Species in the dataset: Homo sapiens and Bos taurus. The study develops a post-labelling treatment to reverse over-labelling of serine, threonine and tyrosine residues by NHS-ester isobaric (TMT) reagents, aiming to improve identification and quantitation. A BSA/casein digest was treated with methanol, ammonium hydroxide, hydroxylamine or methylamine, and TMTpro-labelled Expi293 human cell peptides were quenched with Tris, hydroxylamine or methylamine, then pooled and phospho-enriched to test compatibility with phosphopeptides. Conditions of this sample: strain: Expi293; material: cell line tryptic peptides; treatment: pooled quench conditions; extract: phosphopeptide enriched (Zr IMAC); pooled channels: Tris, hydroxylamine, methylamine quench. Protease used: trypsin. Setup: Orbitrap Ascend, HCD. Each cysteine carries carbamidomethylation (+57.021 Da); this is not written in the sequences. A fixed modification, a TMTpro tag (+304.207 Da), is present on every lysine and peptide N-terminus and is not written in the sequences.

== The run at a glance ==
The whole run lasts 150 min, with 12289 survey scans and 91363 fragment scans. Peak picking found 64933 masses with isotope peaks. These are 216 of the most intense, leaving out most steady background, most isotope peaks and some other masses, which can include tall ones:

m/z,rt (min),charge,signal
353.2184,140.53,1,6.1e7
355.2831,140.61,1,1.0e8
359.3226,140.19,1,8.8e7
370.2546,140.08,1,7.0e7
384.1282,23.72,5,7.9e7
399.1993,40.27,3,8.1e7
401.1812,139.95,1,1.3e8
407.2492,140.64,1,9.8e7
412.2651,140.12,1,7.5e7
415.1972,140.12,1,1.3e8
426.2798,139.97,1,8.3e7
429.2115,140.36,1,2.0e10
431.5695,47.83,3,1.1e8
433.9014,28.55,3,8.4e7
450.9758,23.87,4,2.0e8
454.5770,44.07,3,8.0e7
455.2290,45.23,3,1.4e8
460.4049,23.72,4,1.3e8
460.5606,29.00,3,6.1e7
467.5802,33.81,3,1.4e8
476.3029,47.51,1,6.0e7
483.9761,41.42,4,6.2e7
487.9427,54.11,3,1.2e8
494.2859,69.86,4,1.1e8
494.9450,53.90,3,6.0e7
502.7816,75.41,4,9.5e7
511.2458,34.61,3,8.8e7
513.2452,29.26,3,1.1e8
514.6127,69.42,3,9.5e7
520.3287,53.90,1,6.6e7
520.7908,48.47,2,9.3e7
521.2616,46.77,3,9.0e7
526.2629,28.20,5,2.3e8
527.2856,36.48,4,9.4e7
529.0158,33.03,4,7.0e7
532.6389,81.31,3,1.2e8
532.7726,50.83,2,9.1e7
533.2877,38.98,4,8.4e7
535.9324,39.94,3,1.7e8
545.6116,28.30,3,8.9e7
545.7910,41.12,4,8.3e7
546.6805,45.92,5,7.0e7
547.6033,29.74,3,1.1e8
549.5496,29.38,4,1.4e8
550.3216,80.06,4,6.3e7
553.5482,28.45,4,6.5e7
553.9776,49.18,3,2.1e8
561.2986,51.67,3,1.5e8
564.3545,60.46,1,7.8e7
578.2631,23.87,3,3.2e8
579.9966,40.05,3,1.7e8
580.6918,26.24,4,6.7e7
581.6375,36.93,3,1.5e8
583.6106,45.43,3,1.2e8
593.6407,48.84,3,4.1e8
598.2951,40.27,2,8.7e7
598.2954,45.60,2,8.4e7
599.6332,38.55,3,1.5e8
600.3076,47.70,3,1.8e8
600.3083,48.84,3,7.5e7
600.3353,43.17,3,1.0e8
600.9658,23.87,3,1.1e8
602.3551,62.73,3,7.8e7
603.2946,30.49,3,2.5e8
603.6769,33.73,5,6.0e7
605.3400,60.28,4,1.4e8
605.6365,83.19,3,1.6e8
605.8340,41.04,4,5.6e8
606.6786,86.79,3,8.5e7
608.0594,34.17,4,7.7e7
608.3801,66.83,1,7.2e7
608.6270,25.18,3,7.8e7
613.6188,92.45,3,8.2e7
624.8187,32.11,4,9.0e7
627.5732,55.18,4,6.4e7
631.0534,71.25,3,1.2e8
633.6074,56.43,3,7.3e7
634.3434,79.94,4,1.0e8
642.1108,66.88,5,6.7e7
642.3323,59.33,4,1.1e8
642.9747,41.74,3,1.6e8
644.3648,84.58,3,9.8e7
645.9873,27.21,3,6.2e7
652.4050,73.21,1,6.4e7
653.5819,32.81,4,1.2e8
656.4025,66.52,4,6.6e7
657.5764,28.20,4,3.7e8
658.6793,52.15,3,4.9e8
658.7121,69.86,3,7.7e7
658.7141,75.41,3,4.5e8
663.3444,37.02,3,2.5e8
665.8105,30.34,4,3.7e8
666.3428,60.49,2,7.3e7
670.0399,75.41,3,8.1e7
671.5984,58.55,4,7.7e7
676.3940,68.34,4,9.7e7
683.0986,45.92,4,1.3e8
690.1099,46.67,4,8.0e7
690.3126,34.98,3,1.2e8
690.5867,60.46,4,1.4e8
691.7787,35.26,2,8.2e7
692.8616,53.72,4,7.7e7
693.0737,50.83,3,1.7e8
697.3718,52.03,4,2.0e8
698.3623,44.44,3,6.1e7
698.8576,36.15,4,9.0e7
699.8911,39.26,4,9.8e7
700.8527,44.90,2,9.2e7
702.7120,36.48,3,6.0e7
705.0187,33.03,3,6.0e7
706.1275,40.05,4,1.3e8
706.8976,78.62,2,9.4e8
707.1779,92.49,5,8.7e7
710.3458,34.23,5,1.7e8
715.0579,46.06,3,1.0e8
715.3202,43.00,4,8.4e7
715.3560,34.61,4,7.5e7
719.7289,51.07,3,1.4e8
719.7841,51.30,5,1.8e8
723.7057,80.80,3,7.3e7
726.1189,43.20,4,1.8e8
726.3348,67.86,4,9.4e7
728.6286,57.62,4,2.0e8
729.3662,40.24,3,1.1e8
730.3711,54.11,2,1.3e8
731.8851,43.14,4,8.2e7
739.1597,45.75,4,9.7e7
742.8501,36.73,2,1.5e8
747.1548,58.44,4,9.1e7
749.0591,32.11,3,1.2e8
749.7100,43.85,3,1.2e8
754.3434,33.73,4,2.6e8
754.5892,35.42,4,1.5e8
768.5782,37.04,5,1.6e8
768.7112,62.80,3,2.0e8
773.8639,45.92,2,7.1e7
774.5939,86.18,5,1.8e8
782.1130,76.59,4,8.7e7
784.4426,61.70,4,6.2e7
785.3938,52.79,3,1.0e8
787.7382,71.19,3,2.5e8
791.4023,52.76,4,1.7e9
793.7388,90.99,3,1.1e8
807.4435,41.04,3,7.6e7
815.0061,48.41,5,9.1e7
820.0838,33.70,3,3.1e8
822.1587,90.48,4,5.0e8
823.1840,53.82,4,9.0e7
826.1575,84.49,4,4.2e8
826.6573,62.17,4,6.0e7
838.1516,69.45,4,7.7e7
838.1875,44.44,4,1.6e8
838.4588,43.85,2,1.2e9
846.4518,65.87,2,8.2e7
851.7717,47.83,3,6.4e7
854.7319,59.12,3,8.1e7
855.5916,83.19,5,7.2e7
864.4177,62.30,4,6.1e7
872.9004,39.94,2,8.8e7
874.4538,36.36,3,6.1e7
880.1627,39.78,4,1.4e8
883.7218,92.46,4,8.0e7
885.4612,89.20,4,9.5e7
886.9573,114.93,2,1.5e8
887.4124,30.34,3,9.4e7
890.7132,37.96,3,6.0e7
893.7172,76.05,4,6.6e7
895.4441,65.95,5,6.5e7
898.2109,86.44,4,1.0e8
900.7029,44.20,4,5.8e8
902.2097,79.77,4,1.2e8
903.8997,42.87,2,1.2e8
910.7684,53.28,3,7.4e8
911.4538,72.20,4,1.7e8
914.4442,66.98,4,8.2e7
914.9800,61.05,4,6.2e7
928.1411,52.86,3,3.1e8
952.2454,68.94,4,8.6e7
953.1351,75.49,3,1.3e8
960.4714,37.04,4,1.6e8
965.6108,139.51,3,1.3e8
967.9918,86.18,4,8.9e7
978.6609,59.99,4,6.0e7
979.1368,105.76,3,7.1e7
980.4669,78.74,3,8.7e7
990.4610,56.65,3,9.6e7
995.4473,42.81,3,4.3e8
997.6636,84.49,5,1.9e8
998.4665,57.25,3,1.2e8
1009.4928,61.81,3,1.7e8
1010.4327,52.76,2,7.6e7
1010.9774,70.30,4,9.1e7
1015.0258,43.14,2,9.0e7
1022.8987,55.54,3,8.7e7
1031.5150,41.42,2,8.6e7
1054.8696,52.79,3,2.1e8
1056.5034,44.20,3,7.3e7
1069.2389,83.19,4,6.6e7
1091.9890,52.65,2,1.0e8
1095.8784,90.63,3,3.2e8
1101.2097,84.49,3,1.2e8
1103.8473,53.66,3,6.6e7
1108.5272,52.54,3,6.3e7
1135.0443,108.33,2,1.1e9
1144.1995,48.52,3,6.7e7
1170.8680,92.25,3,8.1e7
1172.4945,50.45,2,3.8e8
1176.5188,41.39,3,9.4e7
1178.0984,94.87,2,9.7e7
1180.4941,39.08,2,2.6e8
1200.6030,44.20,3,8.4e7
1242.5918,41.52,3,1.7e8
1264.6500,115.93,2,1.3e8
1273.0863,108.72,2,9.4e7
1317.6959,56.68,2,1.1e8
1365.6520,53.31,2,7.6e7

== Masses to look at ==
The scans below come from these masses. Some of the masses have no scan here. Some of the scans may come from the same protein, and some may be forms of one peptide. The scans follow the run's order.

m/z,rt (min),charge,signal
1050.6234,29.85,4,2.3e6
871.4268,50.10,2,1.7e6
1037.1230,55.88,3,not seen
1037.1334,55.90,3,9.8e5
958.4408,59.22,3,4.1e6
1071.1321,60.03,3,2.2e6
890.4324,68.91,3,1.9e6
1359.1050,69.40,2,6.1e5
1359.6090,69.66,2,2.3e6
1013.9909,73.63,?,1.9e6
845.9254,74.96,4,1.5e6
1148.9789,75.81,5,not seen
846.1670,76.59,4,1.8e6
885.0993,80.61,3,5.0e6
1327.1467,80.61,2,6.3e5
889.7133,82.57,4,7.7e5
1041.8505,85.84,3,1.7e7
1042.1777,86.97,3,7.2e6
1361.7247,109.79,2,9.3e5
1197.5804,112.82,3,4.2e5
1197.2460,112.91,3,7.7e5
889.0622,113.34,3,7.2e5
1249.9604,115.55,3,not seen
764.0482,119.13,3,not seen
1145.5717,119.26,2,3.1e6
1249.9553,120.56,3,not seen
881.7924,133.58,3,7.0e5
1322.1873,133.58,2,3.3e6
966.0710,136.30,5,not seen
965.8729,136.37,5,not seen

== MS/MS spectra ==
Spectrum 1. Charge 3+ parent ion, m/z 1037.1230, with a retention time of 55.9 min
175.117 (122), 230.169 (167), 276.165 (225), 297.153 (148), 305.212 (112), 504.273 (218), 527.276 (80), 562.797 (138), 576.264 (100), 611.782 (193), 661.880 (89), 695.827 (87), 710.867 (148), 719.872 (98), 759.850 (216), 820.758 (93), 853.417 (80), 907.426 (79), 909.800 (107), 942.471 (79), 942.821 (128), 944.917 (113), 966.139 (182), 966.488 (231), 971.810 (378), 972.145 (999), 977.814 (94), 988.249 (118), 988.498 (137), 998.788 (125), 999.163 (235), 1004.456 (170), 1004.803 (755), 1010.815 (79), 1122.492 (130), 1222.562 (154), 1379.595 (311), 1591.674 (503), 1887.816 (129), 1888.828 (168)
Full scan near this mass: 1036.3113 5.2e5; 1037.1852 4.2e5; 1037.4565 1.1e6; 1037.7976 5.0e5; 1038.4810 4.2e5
Annotated peaks:
  1591.674 y14
  1379.595 y12
  276.165 y2
  504.273 y4
  759.850 b10++
  611.782 b7++
  1888.828 y17 iso1
  1222.562 b7
  710.867 b10-H3PO4++
  297.153 int PAQ
  562.797 b7-H3PO4++
  1122.492 y9
  1887.816 y17
  175.117 y1
  305.212 intact tag
  576.264 b6++
  695.827 b9++
  527.276 b6-H3PO4++
Candidate: RRS[+79.9663]S[+79.9663]TVAPAQPDGAESEWTDVETR, leaning or RRSS[+79.9663]T[+79.9663]VAPAQPDGAESEWTDVETR, doubtful or RRS[+79.9663]ST[+79.9663]VAPAQPDGAESEWTDVETR, doubtful
The site of the modification is ambiguous.

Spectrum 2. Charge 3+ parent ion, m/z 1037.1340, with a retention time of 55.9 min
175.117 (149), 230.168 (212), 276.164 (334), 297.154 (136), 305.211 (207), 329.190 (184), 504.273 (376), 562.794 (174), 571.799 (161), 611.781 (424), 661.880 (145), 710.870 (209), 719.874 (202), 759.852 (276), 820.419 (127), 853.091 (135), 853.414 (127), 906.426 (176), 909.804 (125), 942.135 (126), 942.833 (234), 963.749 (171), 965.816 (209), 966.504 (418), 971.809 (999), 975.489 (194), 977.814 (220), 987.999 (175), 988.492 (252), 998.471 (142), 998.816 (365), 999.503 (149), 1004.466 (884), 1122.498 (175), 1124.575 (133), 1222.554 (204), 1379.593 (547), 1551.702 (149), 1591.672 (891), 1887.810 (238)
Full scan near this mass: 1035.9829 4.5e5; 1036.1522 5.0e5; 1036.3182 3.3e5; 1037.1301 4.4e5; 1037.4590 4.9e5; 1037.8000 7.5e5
Annotated peaks:
  1591.672 y14
  1004.466 p-H3PO4+++
  1379.593 y12
  611.781 b7++
  504.273 y4
  276.164 y2
  759.852 b10++
  1887.810 y17
  710.870 b10-H3PO4++
  305.211 intact tag
  1222.554 b7
  906.426 y7
  1122.498 y9
  562.794 b7-H3PO4++
  175.117 y1
  297.154 int PAQ
  1124.575 b7-H3PO4
Candidate: RRS[+79.9663]S[+79.9663]TVAPAQPDGAESEWTDVETR, tentative or RRSS[+79.9663]T[+79.9663]VAPAQPDGAESEWTDVETR, doubtful or RRS[+79.9663]ST[+79.9663]VAPAQPDGAESEWTDVETR, doubtful
The site of the modification is ambiguous.

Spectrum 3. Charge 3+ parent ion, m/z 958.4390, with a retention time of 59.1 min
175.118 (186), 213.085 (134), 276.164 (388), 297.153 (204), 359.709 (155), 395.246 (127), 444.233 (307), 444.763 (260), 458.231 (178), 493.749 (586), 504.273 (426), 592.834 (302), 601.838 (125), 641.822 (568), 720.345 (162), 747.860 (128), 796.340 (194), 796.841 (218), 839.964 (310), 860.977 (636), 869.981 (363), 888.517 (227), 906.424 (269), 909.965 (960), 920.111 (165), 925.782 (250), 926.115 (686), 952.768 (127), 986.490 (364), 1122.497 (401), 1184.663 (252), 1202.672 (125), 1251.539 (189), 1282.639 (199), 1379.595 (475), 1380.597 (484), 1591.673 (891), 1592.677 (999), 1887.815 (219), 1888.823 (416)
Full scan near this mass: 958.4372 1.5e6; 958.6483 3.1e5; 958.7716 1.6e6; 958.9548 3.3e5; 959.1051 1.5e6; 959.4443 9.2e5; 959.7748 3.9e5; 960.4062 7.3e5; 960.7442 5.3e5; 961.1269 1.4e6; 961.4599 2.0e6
Annotated peaks:
  1592.677 y14 iso1
  1591.673 y14
  926.115 p-H3PO4+++ iso1
  493.749 b6++
  641.822 b9++
  1380.597 y12 iso1
  1379.595 y12
  504.273 y4
  1888.823 y17 iso1
  1122.497 y9
  276.164 y2
  986.490 b6
  592.834 b9-H3PO4++
  906.424 y7
  444.763 b6-H3PO4++
  1184.663 b9-H3PO4
  925.782 p-H3PO4+++
  888.517 b6-H3PO4
  1887.815 y17
  796.841 y14++ iso1
  297.153 int PAQ
  1282.639 b9
  796.340 y14++
  1251.539 y10
  175.118 y1
  458.231 b5++
  720.345 y6
  359.709 b4-H3PO4++
  213.085 int PD
  747.860 b11++
  952.768 p-NH3+++
Candidate: RSS[+79.9663]TVAPAQPDGAESEWTDVETR, tentative or RSST[+79.9663]VAPAQPDGAESEWTDVETR, doubtful or RS[+79.9663]STVAPAQPDGAESEWTDVETR, doubtful
The site of the modification is ambiguous.

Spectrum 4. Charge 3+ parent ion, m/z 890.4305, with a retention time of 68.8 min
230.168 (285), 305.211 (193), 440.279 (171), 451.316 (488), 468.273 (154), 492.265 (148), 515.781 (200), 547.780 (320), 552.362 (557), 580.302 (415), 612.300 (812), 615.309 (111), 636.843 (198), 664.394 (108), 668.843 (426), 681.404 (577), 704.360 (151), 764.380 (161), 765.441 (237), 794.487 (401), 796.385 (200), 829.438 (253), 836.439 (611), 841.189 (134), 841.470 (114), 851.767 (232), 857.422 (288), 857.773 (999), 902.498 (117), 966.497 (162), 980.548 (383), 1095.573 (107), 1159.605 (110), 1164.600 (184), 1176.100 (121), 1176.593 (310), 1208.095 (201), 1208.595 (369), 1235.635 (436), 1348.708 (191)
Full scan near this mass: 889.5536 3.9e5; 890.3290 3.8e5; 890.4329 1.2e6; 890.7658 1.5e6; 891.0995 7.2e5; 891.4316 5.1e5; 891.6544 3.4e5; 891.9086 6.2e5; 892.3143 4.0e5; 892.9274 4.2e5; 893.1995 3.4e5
Annotated peaks:
  857.773 p-H3PO4+++
  612.300 b7++
  681.404 y3
  552.362 y2
  451.316 y1
  1235.635 y9-H3PO4
  668.843 b8++
  794.487 y4
  980.548 y6
  547.780 b6++
  829.438 b4
  765.441 b4-CH4SO
  796.385 b11-H3PO4++
  305.211 intact tag
  1348.708 y10-H3PO4
  1164.600 y8-H3PO4
  440.279 a1
  966.497 b5
  468.273 b1
  704.360 b9++
  902.498 b5-CH4SO
  615.309 b2
  664.394 b3-CH4SO
  1095.573 y7
Candidate: YM[+15.9949]LTHQELAS[+79.9663]DGEIETK, confident

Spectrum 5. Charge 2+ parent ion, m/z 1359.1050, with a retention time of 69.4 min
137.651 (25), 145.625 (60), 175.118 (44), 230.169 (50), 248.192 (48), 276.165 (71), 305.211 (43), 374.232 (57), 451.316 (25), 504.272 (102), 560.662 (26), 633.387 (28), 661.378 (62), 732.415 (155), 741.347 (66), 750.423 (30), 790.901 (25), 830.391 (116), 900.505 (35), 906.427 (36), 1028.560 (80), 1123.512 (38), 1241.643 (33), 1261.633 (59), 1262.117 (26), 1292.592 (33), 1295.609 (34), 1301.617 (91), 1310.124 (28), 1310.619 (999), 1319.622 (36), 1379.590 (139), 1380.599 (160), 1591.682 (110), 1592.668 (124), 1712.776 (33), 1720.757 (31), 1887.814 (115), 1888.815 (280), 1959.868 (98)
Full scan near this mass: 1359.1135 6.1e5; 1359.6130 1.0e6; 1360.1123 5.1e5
Annotated peaks:
  1380.599 y12 iso1
  732.415 b5-H3PO4
  1379.590 y12
  830.391 b5
  1887.814 y17
  1591.682 y14
  504.272 y4
  1028.560 b8-H3PO4
  276.165 y2
  741.347 b4-H2O
  661.378 b4-H3PO4
  175.118 y1
  305.211 intact tag
  1123.512 y21++
  906.427 y7
  900.505 b7-H3PO4
  1310.124 p-H3PO4++
Candidate: S[+79.9663]STVAPAQPDGAESEWTDVETR, fairly confident

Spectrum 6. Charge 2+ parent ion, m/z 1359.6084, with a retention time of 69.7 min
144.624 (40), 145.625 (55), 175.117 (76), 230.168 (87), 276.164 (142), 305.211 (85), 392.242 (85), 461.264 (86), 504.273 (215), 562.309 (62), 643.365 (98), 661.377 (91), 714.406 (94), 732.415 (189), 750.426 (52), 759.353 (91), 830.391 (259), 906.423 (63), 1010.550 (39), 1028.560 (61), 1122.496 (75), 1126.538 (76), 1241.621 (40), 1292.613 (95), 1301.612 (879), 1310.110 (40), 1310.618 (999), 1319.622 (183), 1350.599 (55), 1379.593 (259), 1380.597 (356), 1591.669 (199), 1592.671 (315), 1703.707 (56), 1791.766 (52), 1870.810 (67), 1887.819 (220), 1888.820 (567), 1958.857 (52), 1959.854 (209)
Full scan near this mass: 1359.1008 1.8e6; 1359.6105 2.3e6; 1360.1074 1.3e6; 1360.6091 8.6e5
Annotated peaks:
  1310.618 p-H3PO4++ iso1
  1888.820 y17 iso1
  1380.597 y12 iso1
  1592.671 y14 iso1
  830.391 b5
  1379.593 y12
  1887.819 y17
  504.273 y4
  1959.854 y18 iso1
  1591.669 y14
  732.415 b5-H3PO4
  276.164 y2
  661.377 b4-H3PO4
  759.353 b4
  461.264 b2-H3PO4
  392.242 b1
  305.211 intact tag
  175.117 y1
  1126.538 b8
  1122.496 y9
  906.423 y7
  562.309 b3-H3PO4
  1028.560 b8-H3PO4
  1350.599 p-NH3++
  1958.857 y18
  1310.110 p-H3PO4++
Candidate: SS[+79.9663]TVAPAQPDGAESEWTDVETR picked at isotope +1, fairly confident or SST[+79.9663]VAPAQPDGAESEWTDVETR picked at isotope +1, doubtful
The site of the modification is ambiguous.

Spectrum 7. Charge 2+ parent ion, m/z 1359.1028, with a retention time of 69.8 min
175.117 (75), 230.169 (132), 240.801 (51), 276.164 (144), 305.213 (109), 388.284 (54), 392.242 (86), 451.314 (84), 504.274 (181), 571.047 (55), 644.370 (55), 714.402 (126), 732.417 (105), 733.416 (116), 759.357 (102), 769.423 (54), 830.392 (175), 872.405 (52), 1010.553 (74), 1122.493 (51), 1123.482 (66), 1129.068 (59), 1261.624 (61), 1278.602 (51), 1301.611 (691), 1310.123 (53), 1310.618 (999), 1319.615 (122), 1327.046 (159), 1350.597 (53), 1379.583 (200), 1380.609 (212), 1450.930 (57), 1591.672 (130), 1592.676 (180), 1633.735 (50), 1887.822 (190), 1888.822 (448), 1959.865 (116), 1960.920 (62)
The same precursor as scan 5 and at about the same time. A modification may sit on another residue here, which would move the fragments between the two sites. Shared peaks include scan 5's b5, y1, y2, y4, y12, y14 and y17.
Annotated peaks:
  1379.583 y12
  1887.822 y17
  504.274 y4
  1592.676 y14 iso1
  830.392 b5
  276.164 y2
  1591.672 y14
  305.213 intact tag
  732.417 b5-H3PO4
  759.357 b4
  392.242 b1
  175.117 y1
  1310.123 p-H3PO4++
  1350.597 p-NH3++
  1122.493 y9
Candidate: SS[+79.9663]TVAPAQPDGAESEWTDVETR, tentative or SST[+79.9663]VAPAQPDGAESEWTDVETR, doubtful or S[+79.9663]STVAPAQPDGAESEWTDVETR, doubtful
The site of the modification is ambiguous.

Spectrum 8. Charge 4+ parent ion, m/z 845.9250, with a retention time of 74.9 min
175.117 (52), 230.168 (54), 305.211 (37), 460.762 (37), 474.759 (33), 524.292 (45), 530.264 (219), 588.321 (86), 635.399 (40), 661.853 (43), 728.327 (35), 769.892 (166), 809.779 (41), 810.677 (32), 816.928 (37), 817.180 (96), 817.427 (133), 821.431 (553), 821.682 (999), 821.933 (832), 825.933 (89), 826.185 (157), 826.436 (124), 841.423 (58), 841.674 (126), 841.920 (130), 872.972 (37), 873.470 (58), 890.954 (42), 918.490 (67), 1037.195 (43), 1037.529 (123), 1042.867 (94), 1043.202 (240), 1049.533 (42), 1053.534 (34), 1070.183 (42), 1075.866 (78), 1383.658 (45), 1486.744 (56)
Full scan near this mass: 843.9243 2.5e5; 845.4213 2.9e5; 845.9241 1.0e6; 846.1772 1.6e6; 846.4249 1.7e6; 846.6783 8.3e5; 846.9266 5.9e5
Annotated peaks:
  821.682 p-H3PO4++++ iso1
  821.933 p-H3PO4++++ iso2
  821.431 p-H3PO4++++
  530.264 y5
  769.892 b12++
  817.427 b13-H2O++
  841.920 p-NH3++++ iso1
  841.674 p-NH3++++
  826.436 b13++
  588.321 b9++
  873.470 y13-H3PO4++ iso1
  841.423 p-H2O++++
  175.117 y1
  524.292 b8++
  661.853 b10++
  890.954 b14++
  809.779 b17+++
  305.211 intact tag
  872.972 y13-H3PO4++
  728.327 y7-H3PO4
  474.759 b7++
Candidate: TRGGGQSVQFTDIETLKQES[+79.9663]PNGSR, fairly confident

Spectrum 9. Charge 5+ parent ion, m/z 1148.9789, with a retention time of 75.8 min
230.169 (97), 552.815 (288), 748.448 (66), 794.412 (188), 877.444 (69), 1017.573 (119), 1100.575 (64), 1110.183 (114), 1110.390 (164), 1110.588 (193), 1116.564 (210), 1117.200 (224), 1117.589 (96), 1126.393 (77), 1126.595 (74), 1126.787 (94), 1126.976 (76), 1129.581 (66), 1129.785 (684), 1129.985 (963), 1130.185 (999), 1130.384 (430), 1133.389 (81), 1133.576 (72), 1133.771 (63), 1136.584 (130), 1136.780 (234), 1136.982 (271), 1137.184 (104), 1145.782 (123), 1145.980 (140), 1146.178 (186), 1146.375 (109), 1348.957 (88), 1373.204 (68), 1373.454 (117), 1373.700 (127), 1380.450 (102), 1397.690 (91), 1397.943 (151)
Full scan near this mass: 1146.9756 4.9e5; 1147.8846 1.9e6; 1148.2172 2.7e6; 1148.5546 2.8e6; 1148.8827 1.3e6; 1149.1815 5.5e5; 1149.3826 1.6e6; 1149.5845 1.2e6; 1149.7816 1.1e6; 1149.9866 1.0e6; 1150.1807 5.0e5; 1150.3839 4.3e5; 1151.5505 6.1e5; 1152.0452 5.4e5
Annotated peaks: nothing assigned
Candidate: no peptide assigned

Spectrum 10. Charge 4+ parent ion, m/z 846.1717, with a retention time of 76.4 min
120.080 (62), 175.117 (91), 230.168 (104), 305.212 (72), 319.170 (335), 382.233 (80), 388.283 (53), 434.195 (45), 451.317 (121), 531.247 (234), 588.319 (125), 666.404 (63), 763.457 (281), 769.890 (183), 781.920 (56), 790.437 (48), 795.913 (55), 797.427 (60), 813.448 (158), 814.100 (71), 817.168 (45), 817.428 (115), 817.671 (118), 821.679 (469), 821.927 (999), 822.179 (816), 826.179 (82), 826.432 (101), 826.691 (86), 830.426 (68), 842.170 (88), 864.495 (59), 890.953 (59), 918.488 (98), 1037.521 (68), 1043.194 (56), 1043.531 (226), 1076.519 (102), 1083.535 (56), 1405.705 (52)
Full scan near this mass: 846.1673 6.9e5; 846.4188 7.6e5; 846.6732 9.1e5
Against scan 8, this peptide measures about 0.99 Da heavier. Recurring here: scan 8's b9++, b12++, b13++, b14++ and y1. Moved by the same mass: scan 8's y5 to 531.247.
Annotated peaks:
  821.927 p-H3PO4++++ iso1
  822.179 p-H3PO4++++ iso2
  821.679 p-H3PO4++++
  319.170 y3
  531.247 y5
  769.890 b12++
  588.319 b9++
  817.428 b13-H2O++
  826.432 b13++
  175.117 y1
  305.212 intact tag
  120.080 imm(F)
  890.953 b14++
  434.195 y4
Candidate: TRGGGQSVQFTDIETLKQES[+79.9663]PN[+0.9840]GSR, fairly confident

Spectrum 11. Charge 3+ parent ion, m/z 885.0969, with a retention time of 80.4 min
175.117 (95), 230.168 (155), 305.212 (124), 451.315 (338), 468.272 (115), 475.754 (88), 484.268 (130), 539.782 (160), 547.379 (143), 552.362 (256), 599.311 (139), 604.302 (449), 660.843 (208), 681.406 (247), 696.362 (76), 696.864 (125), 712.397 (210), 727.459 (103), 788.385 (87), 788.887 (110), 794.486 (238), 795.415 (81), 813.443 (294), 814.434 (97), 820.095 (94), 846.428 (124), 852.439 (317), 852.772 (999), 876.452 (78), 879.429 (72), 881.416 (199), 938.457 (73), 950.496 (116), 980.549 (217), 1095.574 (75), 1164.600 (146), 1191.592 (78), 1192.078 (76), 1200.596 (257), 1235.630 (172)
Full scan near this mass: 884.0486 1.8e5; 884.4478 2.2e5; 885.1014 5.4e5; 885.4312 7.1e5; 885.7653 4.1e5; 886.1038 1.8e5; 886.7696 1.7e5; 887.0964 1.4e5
Against scan 4, this peptide measures about 16.00 Da lighter. Recurring here: that scan's b1, y1, y2, y3, y4, y6 and y7. Moved by the same mass, divided by the ion's charge: scan 4's b2 to 599.311, b4 to 813.443, b5 to 950.496, b6++ to 539.782, b7++ to 604.302.
Annotated peaks:
  604.302 b7++
  451.315 y1
  852.439 p-H3PO4+++
  813.443 b4
  552.362 y2
  681.406 y3
  794.486 y4
  980.549 y6
  712.397 b3
  660.843 b8++
  881.416 b13-H3PO4++
  1235.630 y9-H3PO4
  539.782 b6++
  1164.600 y8-H3PO4
  599.311 b2
  696.864 b9++ iso1
  305.212 intact tag
  950.496 b5
  468.272 b1
  475.754 b5++
  696.362 b9++
  1095.574 y7
  879.429 p-NH3+++
Candidate: YMLTHQELAS[+79.9663]DGEIETK, confident

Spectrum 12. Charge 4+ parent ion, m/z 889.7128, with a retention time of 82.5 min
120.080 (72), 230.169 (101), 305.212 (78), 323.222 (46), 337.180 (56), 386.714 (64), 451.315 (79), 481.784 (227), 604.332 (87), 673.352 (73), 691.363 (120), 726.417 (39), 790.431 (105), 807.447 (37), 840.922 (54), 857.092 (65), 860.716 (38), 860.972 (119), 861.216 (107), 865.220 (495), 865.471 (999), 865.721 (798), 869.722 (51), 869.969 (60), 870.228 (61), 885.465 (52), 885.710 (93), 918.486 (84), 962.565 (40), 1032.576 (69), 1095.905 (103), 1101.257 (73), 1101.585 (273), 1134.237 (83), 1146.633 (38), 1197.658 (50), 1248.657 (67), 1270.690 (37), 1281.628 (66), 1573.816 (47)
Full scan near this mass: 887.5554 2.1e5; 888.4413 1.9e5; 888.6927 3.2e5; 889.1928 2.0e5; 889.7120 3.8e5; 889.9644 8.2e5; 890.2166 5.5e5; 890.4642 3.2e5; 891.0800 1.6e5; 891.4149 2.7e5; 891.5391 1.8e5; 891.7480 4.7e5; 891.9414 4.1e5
Annotated peaks:
  865.471 p-H3PO4++++ iso1
  865.721 p-H3PO4++++ iso2
  865.220 p-H3PO4++++
  481.784 y6++
  691.363 b5
  790.431 b6
  604.332 b4
  918.486 b7
  451.315 y1
  305.212 intact tag
  673.352 b5-H2O
  120.080 imm(F)
  1032.576 y13-H3PO4++
  1248.657 b18-H3PO4++
  1281.628 b10
  962.565 y6
  1146.633 y15-H3PO4++
  1270.690 y17-H3PO4++
Candidate: GGGQSVQFTDIETLKQES[+79.9663]PNGSRK, fairly confident or GGGQSVQFTDIET[+79.9663]LKQESPNGSRK, doubtful
The site of the modification is ambiguous.

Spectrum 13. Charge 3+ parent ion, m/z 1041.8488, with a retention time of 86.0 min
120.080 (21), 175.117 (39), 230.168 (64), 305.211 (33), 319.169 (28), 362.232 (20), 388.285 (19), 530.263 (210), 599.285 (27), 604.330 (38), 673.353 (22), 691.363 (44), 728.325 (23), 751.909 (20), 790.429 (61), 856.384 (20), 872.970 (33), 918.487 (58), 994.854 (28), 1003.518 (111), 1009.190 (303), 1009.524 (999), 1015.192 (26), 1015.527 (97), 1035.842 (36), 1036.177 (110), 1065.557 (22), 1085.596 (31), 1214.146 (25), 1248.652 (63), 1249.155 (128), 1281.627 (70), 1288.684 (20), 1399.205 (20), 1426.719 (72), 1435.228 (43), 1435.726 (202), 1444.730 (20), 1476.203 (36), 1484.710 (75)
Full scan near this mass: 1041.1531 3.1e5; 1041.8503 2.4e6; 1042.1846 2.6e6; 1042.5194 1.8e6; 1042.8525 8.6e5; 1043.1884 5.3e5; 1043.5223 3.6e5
Against scan 12, this peptide measures about 432.30 Da lighter. The peaks in common include that scan's b4, b5, b6, b7 and b10. Moved by the same mass: scan 12's y6 to 530.263 (y5 here).
Annotated peaks:
  1009.524 p-H3PO4+++ iso1
  1009.190 p-H3PO4+++
  530.263 y5
  1249.155 b18-H3PO4++ iso1
  1036.177 p-NH3+++
  1281.627 b10
  1248.652 b18-H3PO4++
  790.429 b6
  918.487 b7
  691.363 b5
  175.117 y1
  604.330 b4
  1035.842 p-H2O+++
  305.211 intact tag
  872.970 y13-H3PO4++
  1085.596 b15++
  319.169 y3
  599.285 y6-H3PO4
  1214.146 b17++
  728.325 y7-H3PO4
  1065.557 b8
  673.353 b5-H2O
  120.080 imm(F)
  751.909 y11-H3PO4++
  362.232 b1
  1288.684 y9-H3PO4
  856.384 y8-H3PO4
Candidate: GGGQSVQFTDIETLKQES[+79.9663]PNGSR, confident

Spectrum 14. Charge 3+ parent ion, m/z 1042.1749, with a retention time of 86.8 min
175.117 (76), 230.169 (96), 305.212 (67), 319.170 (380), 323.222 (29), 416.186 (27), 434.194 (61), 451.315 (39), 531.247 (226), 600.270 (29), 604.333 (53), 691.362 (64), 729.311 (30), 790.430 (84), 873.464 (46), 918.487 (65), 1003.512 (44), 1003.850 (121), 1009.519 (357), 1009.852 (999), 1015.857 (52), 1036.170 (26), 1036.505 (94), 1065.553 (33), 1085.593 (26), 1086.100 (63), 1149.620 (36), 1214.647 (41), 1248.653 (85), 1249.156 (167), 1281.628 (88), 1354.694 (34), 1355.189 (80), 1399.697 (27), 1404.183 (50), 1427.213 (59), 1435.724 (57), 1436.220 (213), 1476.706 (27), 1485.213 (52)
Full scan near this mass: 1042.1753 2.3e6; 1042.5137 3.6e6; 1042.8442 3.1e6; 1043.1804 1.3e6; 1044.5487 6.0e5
Against scan 13, the neutral mass is about 0.98 Da heavier. Recurring here: that scan's b5, b6, b7, b8, b10, b15++, y1 and y3. Moved by the same mass: that scan's y5 to 531.247.
Annotated peaks:
  1009.852 p-H3PO4+++ iso1
  319.170 y3
  1009.519 p-H3PO4+++
  531.247 y5
  1249.156 b18-H3PO4++ iso1
  1036.505 p-NH3+++
  1281.628 b10
  1248.653 b18-H3PO4++
  790.430 b6
  1355.189 b20-H3PO4++ iso1
  175.117 y1
  305.212 intact tag
  918.487 b7
  691.362 b5
  1086.100 b15++ iso1
  434.194 y4
  604.333 b4
  873.464 y13-H3PO4++
  1149.620 b16++
  1354.694 b20-H3PO4++
  1065.553 b8
  729.311 y7-H3PO4
  600.270 y6-H3PO4
  416.186 y4-H2O
  1085.593 b15++
  1036.170 p-H2O+++
Candidate: GGGQSVQFTDIETLKQES[+79.9663]PN[+0.9840]GSR, fairly confident

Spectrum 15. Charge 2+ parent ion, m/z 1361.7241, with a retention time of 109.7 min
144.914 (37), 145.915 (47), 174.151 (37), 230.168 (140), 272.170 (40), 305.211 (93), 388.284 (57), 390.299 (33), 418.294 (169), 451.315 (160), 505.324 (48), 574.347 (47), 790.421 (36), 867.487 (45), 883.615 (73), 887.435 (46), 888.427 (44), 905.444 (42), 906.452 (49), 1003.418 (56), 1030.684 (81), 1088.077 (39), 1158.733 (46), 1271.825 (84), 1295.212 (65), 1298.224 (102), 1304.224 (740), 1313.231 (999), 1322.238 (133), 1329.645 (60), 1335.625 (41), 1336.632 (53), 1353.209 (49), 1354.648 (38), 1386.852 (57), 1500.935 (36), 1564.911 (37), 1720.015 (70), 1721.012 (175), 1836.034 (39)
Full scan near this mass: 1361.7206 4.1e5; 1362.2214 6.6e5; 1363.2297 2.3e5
Annotated peaks:
  418.294 b1
  451.315 y1
  305.211 intact tag
  1271.825 y5
  1030.684 y3
  883.615 y2
  1720.015 y9
  1386.852 y6
  1003.418 b6
  1353.209 p-NH3++
  505.324 b2
  574.347 b3-H3PO4
  1158.733 y4
  905.444 b6-H3PO4
  790.421 b5-H3PO4
  390.299 a1
Candidate: LSS[+79.9663]TDDGYIDLQFKK, leaning or LSST[+79.9663]DDGYIDLQFKK, doubtful
The site of the modification is ambiguous.

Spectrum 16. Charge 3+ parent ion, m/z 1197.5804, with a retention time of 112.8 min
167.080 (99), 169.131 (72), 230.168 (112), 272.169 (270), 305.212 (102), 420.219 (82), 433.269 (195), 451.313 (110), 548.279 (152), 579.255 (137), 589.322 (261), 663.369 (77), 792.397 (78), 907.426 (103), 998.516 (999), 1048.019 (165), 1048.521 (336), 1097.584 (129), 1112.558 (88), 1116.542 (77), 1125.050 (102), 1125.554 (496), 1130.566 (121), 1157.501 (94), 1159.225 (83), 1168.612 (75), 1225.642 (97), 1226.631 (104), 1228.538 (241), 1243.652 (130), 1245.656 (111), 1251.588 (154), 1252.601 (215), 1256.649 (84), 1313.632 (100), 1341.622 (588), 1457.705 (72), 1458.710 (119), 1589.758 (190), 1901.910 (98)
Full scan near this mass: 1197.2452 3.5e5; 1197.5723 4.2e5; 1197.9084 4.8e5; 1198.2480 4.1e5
Annotated peaks:
  998.516 y10
  1341.622 b10
  1125.554 y23++ iso1
  1048.521 y21++ iso1
  272.169 y2
  589.322 b3-H3PO4
  1228.538 b9
  433.269 b1
  1048.019 y21++
  548.279 int PGPPAQ
  1243.652 b10-H3PO4
  1097.584 y11
  1130.566 b9-H3PO4
  1458.710 y15 iso1
  305.212 intact tag
  1125.050 y23++
  1313.632 a10
  1157.501 b8
  420.219 int PGPPA
  1116.542 y23-NH3++
  1168.612 y12
  1457.705 y15
Candidate: QSS[+79.9663]PSTNAALPGPPAQLMDSSAVPGTALGTEPR picked at isotope +1, leaning or QS[+79.9663]SPSTNAALPGPPAQLMDSSAVPGTALGTEPR picked at isotope +1, doubtful
The site of the modification is ambiguous.

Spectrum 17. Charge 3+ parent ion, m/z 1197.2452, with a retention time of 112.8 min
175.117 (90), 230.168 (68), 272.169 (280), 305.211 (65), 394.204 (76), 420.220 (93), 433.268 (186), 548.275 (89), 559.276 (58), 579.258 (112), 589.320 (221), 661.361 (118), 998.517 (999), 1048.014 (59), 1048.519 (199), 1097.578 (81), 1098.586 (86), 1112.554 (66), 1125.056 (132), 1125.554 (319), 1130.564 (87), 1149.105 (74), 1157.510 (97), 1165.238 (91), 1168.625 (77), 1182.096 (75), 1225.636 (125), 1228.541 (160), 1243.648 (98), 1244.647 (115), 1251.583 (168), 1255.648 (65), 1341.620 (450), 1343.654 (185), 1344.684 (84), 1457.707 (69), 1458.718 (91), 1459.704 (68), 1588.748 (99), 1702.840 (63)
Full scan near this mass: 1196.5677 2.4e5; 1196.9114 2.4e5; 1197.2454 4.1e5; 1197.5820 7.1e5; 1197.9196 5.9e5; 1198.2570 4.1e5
Annotated peaks:
  998.517 y10
  1341.620 b10
  1125.554 y23++ iso1
  272.169 y2
  589.320 b3-H3PO4
  433.268 b1
  1228.541 b9
  1125.056 y23++
  1244.647 b10-H3PO4 iso1
  1588.748 y16
  1243.648 b10-H3PO4
  1157.510 b8
  420.220 int PGPPA
  1458.718 y15 iso1
  175.117 y1
  548.275 int PGPPAQ
  1130.564 b9-H3PO4
  1098.586 y11 iso1
  1097.578 y11
  1168.625 y12
  394.204 int PPAQ
  1457.707 y15
  305.211 intact tag
  1255.648 y13
  1048.014 y21++
  559.276 y5
Candidate: QSS[+79.9663]PSTNAALPGPPAQLMDSSAVPGTALGTEPR, leaning or QS[+79.9663]SPSTNAALPGPPAQLMDSSAVPGTALGTEPR, doubtful
The site of the modification is ambiguous.

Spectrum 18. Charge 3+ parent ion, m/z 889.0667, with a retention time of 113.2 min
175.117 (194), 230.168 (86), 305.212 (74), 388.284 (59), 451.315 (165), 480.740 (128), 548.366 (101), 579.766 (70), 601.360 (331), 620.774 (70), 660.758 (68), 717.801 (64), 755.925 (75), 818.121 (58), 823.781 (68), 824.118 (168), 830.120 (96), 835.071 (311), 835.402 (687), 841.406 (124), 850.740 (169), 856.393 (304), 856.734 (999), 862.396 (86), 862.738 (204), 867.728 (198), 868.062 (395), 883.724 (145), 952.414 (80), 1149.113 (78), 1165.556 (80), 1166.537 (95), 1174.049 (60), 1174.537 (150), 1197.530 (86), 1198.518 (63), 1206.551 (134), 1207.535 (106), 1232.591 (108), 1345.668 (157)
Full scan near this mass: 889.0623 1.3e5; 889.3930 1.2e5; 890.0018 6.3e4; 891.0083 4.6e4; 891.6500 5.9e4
Annotated peaks:
  868.062 p-CH4SO+++ iso1
  601.360 y5
  867.728 p-CH4SO+++
  175.117 y1
  1345.668 y11
  480.740 b6-H3PO4++
  1232.591 y10
  305.212 intact tag
  660.758 b8++
Candidate: SNDRNS[+79.9663]M[+15.9949]DIQCEVDALLER, tentative or S[+79.9663]NDRNSM[+15.9949]DIQCEVDALLER, doubtful
The site of the modification is ambiguous.

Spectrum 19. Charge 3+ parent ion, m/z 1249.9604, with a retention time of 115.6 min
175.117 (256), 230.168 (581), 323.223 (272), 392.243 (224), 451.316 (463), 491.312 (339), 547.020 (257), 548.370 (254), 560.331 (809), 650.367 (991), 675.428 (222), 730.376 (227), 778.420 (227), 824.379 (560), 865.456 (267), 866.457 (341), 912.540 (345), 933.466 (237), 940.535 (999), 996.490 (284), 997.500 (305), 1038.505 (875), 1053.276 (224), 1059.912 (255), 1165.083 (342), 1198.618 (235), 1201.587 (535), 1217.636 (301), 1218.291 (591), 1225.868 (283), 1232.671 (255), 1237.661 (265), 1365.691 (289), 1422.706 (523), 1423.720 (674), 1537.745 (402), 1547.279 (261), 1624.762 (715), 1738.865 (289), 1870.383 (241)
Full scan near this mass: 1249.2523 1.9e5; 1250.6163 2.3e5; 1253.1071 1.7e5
Annotated peaks:
  940.535 b7-H3PO4
  650.367 y5
  1038.505 b7
  560.331 b3-H3PO4
  1423.720 b11 iso1
  824.379 b5-H2O
  1422.706 b11
  491.312 b2
  997.500 y8 iso1
  1365.691 y11
  996.490 y8
  865.456 y7
  175.117 y1
  778.420 y6
  392.243 b1
Candidate: SVS[+79.9663]PSPVPLSSNYIAQISNGQQLMSQPQLHR, fairly confident

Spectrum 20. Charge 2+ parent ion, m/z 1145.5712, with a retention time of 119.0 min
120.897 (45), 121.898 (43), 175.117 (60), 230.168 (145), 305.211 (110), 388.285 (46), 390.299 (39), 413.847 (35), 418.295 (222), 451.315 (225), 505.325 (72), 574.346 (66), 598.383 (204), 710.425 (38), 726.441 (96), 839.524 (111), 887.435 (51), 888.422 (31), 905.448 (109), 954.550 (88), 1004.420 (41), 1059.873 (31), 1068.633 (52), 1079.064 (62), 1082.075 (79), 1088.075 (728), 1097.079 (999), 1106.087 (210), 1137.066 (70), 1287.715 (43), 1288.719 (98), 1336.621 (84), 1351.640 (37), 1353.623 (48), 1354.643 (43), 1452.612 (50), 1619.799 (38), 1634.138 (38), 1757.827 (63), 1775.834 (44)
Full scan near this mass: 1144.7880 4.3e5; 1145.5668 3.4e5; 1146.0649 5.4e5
Annotated peaks:
  451.315 y1
  418.295 b1
  598.383 y2
  839.524 y4
  305.211 intact tag
  905.448 b6-H3PO4
  726.441 y3
  954.550 y5
  505.325 b2
  1137.066 p-NH3++
  574.346 b3-H3PO4
  1287.715 y8
  390.299 a1
Candidate: LSS[+79.9663]TDDGYIDLQFK, leaning or LSST[+79.9663]DDGYIDLQFK, doubtful
The site of the modification is ambiguous.

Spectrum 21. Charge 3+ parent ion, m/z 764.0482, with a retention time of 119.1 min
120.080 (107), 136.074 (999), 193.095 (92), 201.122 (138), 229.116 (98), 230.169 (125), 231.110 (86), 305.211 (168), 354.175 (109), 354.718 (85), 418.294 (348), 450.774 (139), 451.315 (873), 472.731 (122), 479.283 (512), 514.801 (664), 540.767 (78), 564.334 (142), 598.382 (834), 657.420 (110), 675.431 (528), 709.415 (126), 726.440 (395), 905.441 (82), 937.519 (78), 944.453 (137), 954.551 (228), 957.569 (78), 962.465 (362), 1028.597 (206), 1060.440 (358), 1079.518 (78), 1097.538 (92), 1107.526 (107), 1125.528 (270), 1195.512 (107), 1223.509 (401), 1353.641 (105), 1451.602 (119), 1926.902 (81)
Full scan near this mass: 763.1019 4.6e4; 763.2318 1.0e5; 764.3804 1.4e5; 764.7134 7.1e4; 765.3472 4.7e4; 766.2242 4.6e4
Annotated peaks:
  136.074 imm(Y)
  451.315 y1
  598.382 y2
  1223.509 b8
  726.440 y3
  962.465 b7-H3PO4
  1060.440 b7
  418.294 b1
  1125.528 b8-H3PO4
  954.551 y5
  305.211 intact tag
  201.122 int ID-CO
  709.415 y3-NH3
  1451.602 b10
  1195.512 a8
  120.080 imm(F)
  1353.641 b10-H3PO4
  229.116 int ID
  905.441 b6-H3PO4
  937.519 y5-NH3
Candidate: LSS[+79.9663]TDDGYIDLQFK, tentative or LS[+79.9663]STDDGYIDLQFK, doubtful or LSST[+79.9663]DDGYIDLQFK, doubtful
The site of the modification is ambiguous.

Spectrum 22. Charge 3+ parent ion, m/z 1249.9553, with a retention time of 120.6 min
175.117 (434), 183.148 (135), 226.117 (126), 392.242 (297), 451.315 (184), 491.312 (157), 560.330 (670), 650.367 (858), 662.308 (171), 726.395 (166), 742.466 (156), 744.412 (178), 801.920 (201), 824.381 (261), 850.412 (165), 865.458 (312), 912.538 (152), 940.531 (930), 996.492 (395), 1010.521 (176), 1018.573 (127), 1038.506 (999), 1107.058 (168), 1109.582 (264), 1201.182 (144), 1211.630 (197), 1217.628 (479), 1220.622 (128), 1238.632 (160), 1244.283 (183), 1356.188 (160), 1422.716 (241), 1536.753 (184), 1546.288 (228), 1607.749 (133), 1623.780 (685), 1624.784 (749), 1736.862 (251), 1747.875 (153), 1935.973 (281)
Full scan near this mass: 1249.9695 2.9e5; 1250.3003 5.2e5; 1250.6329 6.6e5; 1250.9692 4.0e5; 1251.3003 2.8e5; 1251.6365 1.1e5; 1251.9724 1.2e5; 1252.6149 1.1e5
Same precursor as scan 19, but 5 min later. Recurring here: that scan's b1, b2, b7, b11, y1, y5, y7 and y8.
Annotated peaks:
  1038.506 b7
  940.531 b7-H3PO4
  650.367 y5
  1624.784 y14 iso1
  1623.780 y14
  560.330 b3-H3PO4
  175.117 y1
  996.492 y8
  865.458 y7
  392.242 b1
  1935.973 y17
  1109.582 y9
  824.381 b5-H2O
  1736.862 y15
  1422.716 b11
  1536.753 b12
  1244.283 p-NH3+++
  744.412 b5-H3PO4
  1010.521 a7
  662.308 int PLSSNY
  491.312 b2
  1220.622 y10-NH3
  226.117 int QP
Candidate: SVS[+79.9663]PSPVPLSSNYIAQISNGQQLMSQPQLHR, fairly confident

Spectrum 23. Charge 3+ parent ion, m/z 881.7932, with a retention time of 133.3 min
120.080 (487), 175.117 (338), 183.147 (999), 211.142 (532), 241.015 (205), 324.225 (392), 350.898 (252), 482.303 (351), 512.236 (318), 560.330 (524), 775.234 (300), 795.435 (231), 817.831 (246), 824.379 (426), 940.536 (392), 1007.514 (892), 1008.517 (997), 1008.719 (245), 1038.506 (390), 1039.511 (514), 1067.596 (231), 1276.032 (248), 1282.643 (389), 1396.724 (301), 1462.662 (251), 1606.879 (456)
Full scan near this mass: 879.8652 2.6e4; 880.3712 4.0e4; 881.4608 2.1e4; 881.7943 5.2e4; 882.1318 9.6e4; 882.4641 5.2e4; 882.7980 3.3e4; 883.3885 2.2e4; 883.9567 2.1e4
Annotated peaks:
  183.147 int PL-CO
  1008.517 y9 iso1
  1007.514 y9
  211.142 int PL
  560.330 b3-H3PO4
  120.080 imm(F)
  824.379 b5-H2O
  324.225 int PLL
  940.536 b7-H3PO4
  1038.506 b7
  1282.643 y11
  482.303 y4
  175.117 y1
  795.435 y7
Candidate: SVS[+79.9663]PSPVPLLFQPDQNAPPIR, fairly confident

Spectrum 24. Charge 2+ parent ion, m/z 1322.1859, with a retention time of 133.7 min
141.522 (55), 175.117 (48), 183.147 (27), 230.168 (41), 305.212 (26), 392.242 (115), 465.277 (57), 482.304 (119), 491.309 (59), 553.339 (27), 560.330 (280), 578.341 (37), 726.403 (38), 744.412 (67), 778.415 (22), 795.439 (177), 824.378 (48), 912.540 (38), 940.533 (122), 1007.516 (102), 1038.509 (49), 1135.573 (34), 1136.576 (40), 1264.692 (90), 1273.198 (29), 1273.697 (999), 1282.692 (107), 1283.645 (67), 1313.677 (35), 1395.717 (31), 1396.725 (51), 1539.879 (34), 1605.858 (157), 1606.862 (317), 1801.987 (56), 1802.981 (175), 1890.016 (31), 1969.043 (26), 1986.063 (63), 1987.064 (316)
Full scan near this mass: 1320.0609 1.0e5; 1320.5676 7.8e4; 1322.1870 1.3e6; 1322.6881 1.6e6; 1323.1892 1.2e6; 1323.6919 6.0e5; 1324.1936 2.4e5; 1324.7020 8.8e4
The same neutral mass as scan 23, in a different charge state and at about the same time. Recurring here: that scan's b7, y1, y4, y7 and y9.
Annotated peaks:
  560.330 b3-H3PO4
  795.439 y7
  1605.858 y14
  940.533 b7-H3PO4
  482.304 y4
  392.242 b1
  1007.516 y9
  744.412 b5-H3PO4
  1986.063 y18
  491.309 b2
  465.277 y4-NH3
  1801.987 y16
  1396.725 y12 iso1
  1038.509 b7
  824.378 b5-H2O
  175.117 y1
  1313.677 p-NH3++
  1395.717 y12
  1273.198 p-H3PO4++
  553.339 y5
  305.212 intact tag
  1969.043 y18-NH3
  778.415 y7-NH3
Candidate: SVS[+79.9663]PSPVPLLFQPDQNAPPIR, fairly confident

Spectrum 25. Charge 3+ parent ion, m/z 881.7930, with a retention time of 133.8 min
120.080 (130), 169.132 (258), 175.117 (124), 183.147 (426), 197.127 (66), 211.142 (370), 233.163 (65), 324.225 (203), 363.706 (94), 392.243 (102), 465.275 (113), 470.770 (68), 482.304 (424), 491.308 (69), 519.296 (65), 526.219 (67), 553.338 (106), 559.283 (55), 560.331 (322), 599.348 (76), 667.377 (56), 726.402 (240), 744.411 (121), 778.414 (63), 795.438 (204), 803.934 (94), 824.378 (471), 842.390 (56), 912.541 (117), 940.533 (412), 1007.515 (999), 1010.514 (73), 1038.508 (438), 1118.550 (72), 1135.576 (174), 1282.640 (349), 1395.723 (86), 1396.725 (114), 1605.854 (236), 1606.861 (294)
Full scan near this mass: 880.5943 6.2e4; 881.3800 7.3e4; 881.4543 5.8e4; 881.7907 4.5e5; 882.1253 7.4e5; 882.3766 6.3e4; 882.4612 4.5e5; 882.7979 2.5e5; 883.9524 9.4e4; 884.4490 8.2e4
The same neutral mass as scan 24, at another charge and at about the same time. Shared peaks include scan 24's b7, y1, y4, y5, y7, y9, y12 and y14.
Annotated peaks:
  1007.515 y9
  824.378 b5-H2O
  1038.508 b7
  183.147 int PL-CO
  482.304 y4
  940.533 b7-H3PO4
  211.142 int PL
  1282.640 y11
  560.331 b3-H3PO4
  1606.861 y14 iso1
  169.132 int PV-CO
  1605.854 y14
  795.438 y7
  324.225 int PLL
  120.080 imm(F)
  175.117 y1
  744.411 b5-H3PO4
  1396.725 y12 iso1
  465.275 y4-NH3
  553.338 y5
  392.243 b1
  1395.723 y12
  599.348 int PLLFQ
  1010.514 a7
  1118.550 y10-NH3
  491.308 b2
  526.219 int PDQNA
  197.127 int PV
  778.414 y7-NH3
  667.377 y6
  842.390 b5
  559.283 y10-H2O++
Candidate: SVS[+79.9663]PSPVPLLFQPDQNAPPIR, confident

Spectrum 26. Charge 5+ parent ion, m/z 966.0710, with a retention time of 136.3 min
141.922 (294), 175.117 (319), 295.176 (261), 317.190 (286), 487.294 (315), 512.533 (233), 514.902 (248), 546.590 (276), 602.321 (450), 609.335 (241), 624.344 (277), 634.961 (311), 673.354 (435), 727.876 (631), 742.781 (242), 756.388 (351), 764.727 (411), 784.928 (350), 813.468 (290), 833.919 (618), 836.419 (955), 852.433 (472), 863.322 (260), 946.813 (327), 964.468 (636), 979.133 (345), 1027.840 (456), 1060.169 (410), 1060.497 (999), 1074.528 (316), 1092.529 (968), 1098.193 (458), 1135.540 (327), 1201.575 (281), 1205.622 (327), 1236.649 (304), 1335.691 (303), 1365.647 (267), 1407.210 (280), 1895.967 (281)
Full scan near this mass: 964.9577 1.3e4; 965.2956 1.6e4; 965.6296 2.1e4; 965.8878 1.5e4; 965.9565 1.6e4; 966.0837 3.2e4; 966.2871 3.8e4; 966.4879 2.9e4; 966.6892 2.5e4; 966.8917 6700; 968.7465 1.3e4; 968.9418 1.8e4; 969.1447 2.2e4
Annotated peaks:
  1060.497 b24+++ iso1
  1092.529 y10
  836.419 y8
  964.468 y9
  727.876 b8++
  833.919 b10++
  602.321 y6
  673.354 y7
  1060.169 b24+++
  756.388 b5-H3PO4
  784.928 b10-H3PO4++
  1205.622 y11
  1135.540 b26+++
  175.117 y1
  1074.528 y10-H2O
  487.294 y5
  1335.691 b20++
  813.468 int PKAPD
  317.190 y3
  624.344 int PEGLAR
Candidate: HSASS[+79.9663]PKAPDPEGLARPVSPDS[+79.9663]PEIISELQQYADVAAAR picked at isotope +1, doubtful or HS[+79.9663]ASSPKAPDPEGLARPVSPDS[+79.9663]PEIISELQQYADVAAAR picked at isotope +1, doubtful or HSASS[+79.9663]PKAPDPEGLARPVS[+79.9663]PDSPEIISELQQYADVAAAR picked at isotope +1, doubtful or HSAS[+79.9663]SPKAPDPEGLARPVSPDS[+79.9663]PEIISELQQYADVAAAR picked at isotope +1, doubtful
The site of the modification is ambiguous.

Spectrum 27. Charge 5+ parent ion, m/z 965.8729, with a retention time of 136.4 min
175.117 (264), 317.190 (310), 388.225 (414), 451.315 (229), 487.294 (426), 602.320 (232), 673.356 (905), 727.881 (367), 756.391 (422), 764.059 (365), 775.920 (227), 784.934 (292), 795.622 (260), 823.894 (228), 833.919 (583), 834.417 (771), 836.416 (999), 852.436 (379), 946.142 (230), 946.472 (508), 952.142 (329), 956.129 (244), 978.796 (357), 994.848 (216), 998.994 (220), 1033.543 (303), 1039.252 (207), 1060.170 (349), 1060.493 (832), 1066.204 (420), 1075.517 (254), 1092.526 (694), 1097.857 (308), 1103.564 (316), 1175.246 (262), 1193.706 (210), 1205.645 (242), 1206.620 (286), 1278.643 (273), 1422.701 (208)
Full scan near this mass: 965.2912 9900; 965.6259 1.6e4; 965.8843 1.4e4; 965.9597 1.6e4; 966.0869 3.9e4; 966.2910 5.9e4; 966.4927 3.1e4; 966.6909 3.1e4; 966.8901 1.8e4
Annotated peaks:
  836.416 y8
  673.356 y7
  834.417 b10++ iso1
  1092.526 y10
  833.919 b10++
  946.472 y9-H2O
  487.294 y5
  756.391 b5-H3PO4
  388.225 y4
  727.881 b8++
  764.059 b16+++
  1060.170 b24+++
  317.190 y3
  1097.857 b25+++
  784.934 b10-H3PO4++
  175.117 y1
  1075.517 y10-NH3
  602.320 y6
Candidate: HSASS[+79.9663]PKAPDPEGLARPVS[+79.9663]PDSPEIISELQQYADVAAAR, doubtful or HSASS[+79.9663]PKAPDPEGLARPVSPDS[+79.9663]PEIISELQQYADVAAAR, doubtful or HS[+79.9663]ASSPKAPDPEGLARPVS[+79.9663]PDSPEIISELQQYADVAAAR, doubtful or HS[+79.9663]ASSPKAPDPEGLARPVSPDS[+79.9663]PEIISELQQYADVAAAR, doubtful
The site of the modification is ambiguous.

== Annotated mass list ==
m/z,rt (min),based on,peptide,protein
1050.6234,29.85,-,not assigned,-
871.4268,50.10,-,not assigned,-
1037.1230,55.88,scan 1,RRS[+79.9663]S[+79.9663]TVAPAQPDGAESEWTDVETR (site uncertain),KIF23
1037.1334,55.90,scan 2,RRS[+79.9663]S[+79.9663]TVAPAQPDGAESEWTDVETR (site uncertain),KIF23
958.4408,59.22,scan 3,RSS[+79.9663]TVAPAQPDGAESEWTDVETR (site uncertain),KIF23
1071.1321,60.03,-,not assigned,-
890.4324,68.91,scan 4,YM[+15.9949]LTHQELAS[+79.9663]DGEIETK,KIF23
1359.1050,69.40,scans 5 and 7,S[+79.9663]STVAPAQPDGAESEWTDVETR,KIF23
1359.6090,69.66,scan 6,SS[+79.9663]TVAPAQPDGAESEWTDVETR picked at isotope +1 (site uncertain),KIF23
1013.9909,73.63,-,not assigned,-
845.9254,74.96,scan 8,TRGGGQSVQFTDIETLKQES[+79.9663]PNGSR,KIF23
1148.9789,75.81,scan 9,not assigned,-
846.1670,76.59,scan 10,TRGGGQSVQFTDIETLKQES[+79.9663]PN[+0.9840]GSR,KIF23
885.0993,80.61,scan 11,YMLTHQELAS[+79.9663]DGEIETK,KIF23
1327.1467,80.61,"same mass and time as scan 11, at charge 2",YMLTHQELAS[+79.9663]DGEIETK,KIF23
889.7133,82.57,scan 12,GGGQSVQFTDIETLKQES[+79.9663]PNGSRK (site uncertain),KIF23
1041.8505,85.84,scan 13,GGGQSVQFTDIETLKQES[+79.9663]PNGSR,KIF23
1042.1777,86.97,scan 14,GGGQSVQFTDIETLKQES[+79.9663]PN[+0.9840]GSR,KIF23
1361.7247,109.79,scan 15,LSS[+79.9663]TDDGYIDLQFKK (site uncertain),TMEM230
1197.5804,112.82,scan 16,QSS[+79.9663]PSTNAALPGPPAQLMDSSAVPGTALGTEPR picked at isotope +1 (uncertain),"RAD54L2, if the peptide is right"
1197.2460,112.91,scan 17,QSS[+79.9663]PSTNAALPGPPAQLMDSSAVPGTALGTEPR (site uncertain),RAD54L2
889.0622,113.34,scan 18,SNDRNS[+79.9663]M[+15.9949]DIQCEVDALLER (site uncertain),KIF23
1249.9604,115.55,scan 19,SVS[+79.9663]PSPVPLSSNYIAQISNGQQLMSQPQLHR,KIF23
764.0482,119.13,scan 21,LSS[+79.9663]TDDGYIDLQFK (site uncertain),TMEM230
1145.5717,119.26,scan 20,LSS[+79.9663]TDDGYIDLQFK (site uncertain),TMEM230
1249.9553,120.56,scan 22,SVS[+79.9663]PSPVPLSSNYIAQISNGQQLMSQPQLHR,KIF23
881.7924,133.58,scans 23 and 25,SVS[+79.9663]PSPVPLLFQPDQNAPPIR,a variant or close relative of KIF23
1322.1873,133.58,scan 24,SVS[+79.9663]PSPVPLLFQPDQNAPPIR,a variant or close relative of KIF23
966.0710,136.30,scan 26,HSASS[+79.9663]PKAPDPEGLARPVSPDS[+79.9663]PEIISELQQYADVAAAR picked at isotope +1 (only a guess),"RAD54L2, if the peptide is right"
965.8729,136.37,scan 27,HSASS[+79.9663]PKAPDPEGLARPVS[+79.9663]PDSPEIISELQQYADVAAAR (only a guess),"RAD54L2, if the peptide is right"

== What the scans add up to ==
- Scans 1, 2, 3, 4, 5, 6, 7, 8, 10, 11, 12, 13, 14, 18, 19, 22, 23, 24 and 25: 10 peptides of Kinesin-like protein KIF23 (KIF23, Q02241) or of its close relatives.
- Scans 15, 20 and 21: 2 peptides of Transmembrane protein 230 (TMEM230, Q96A57). These scans cover residues 22-36 of its 120 residues.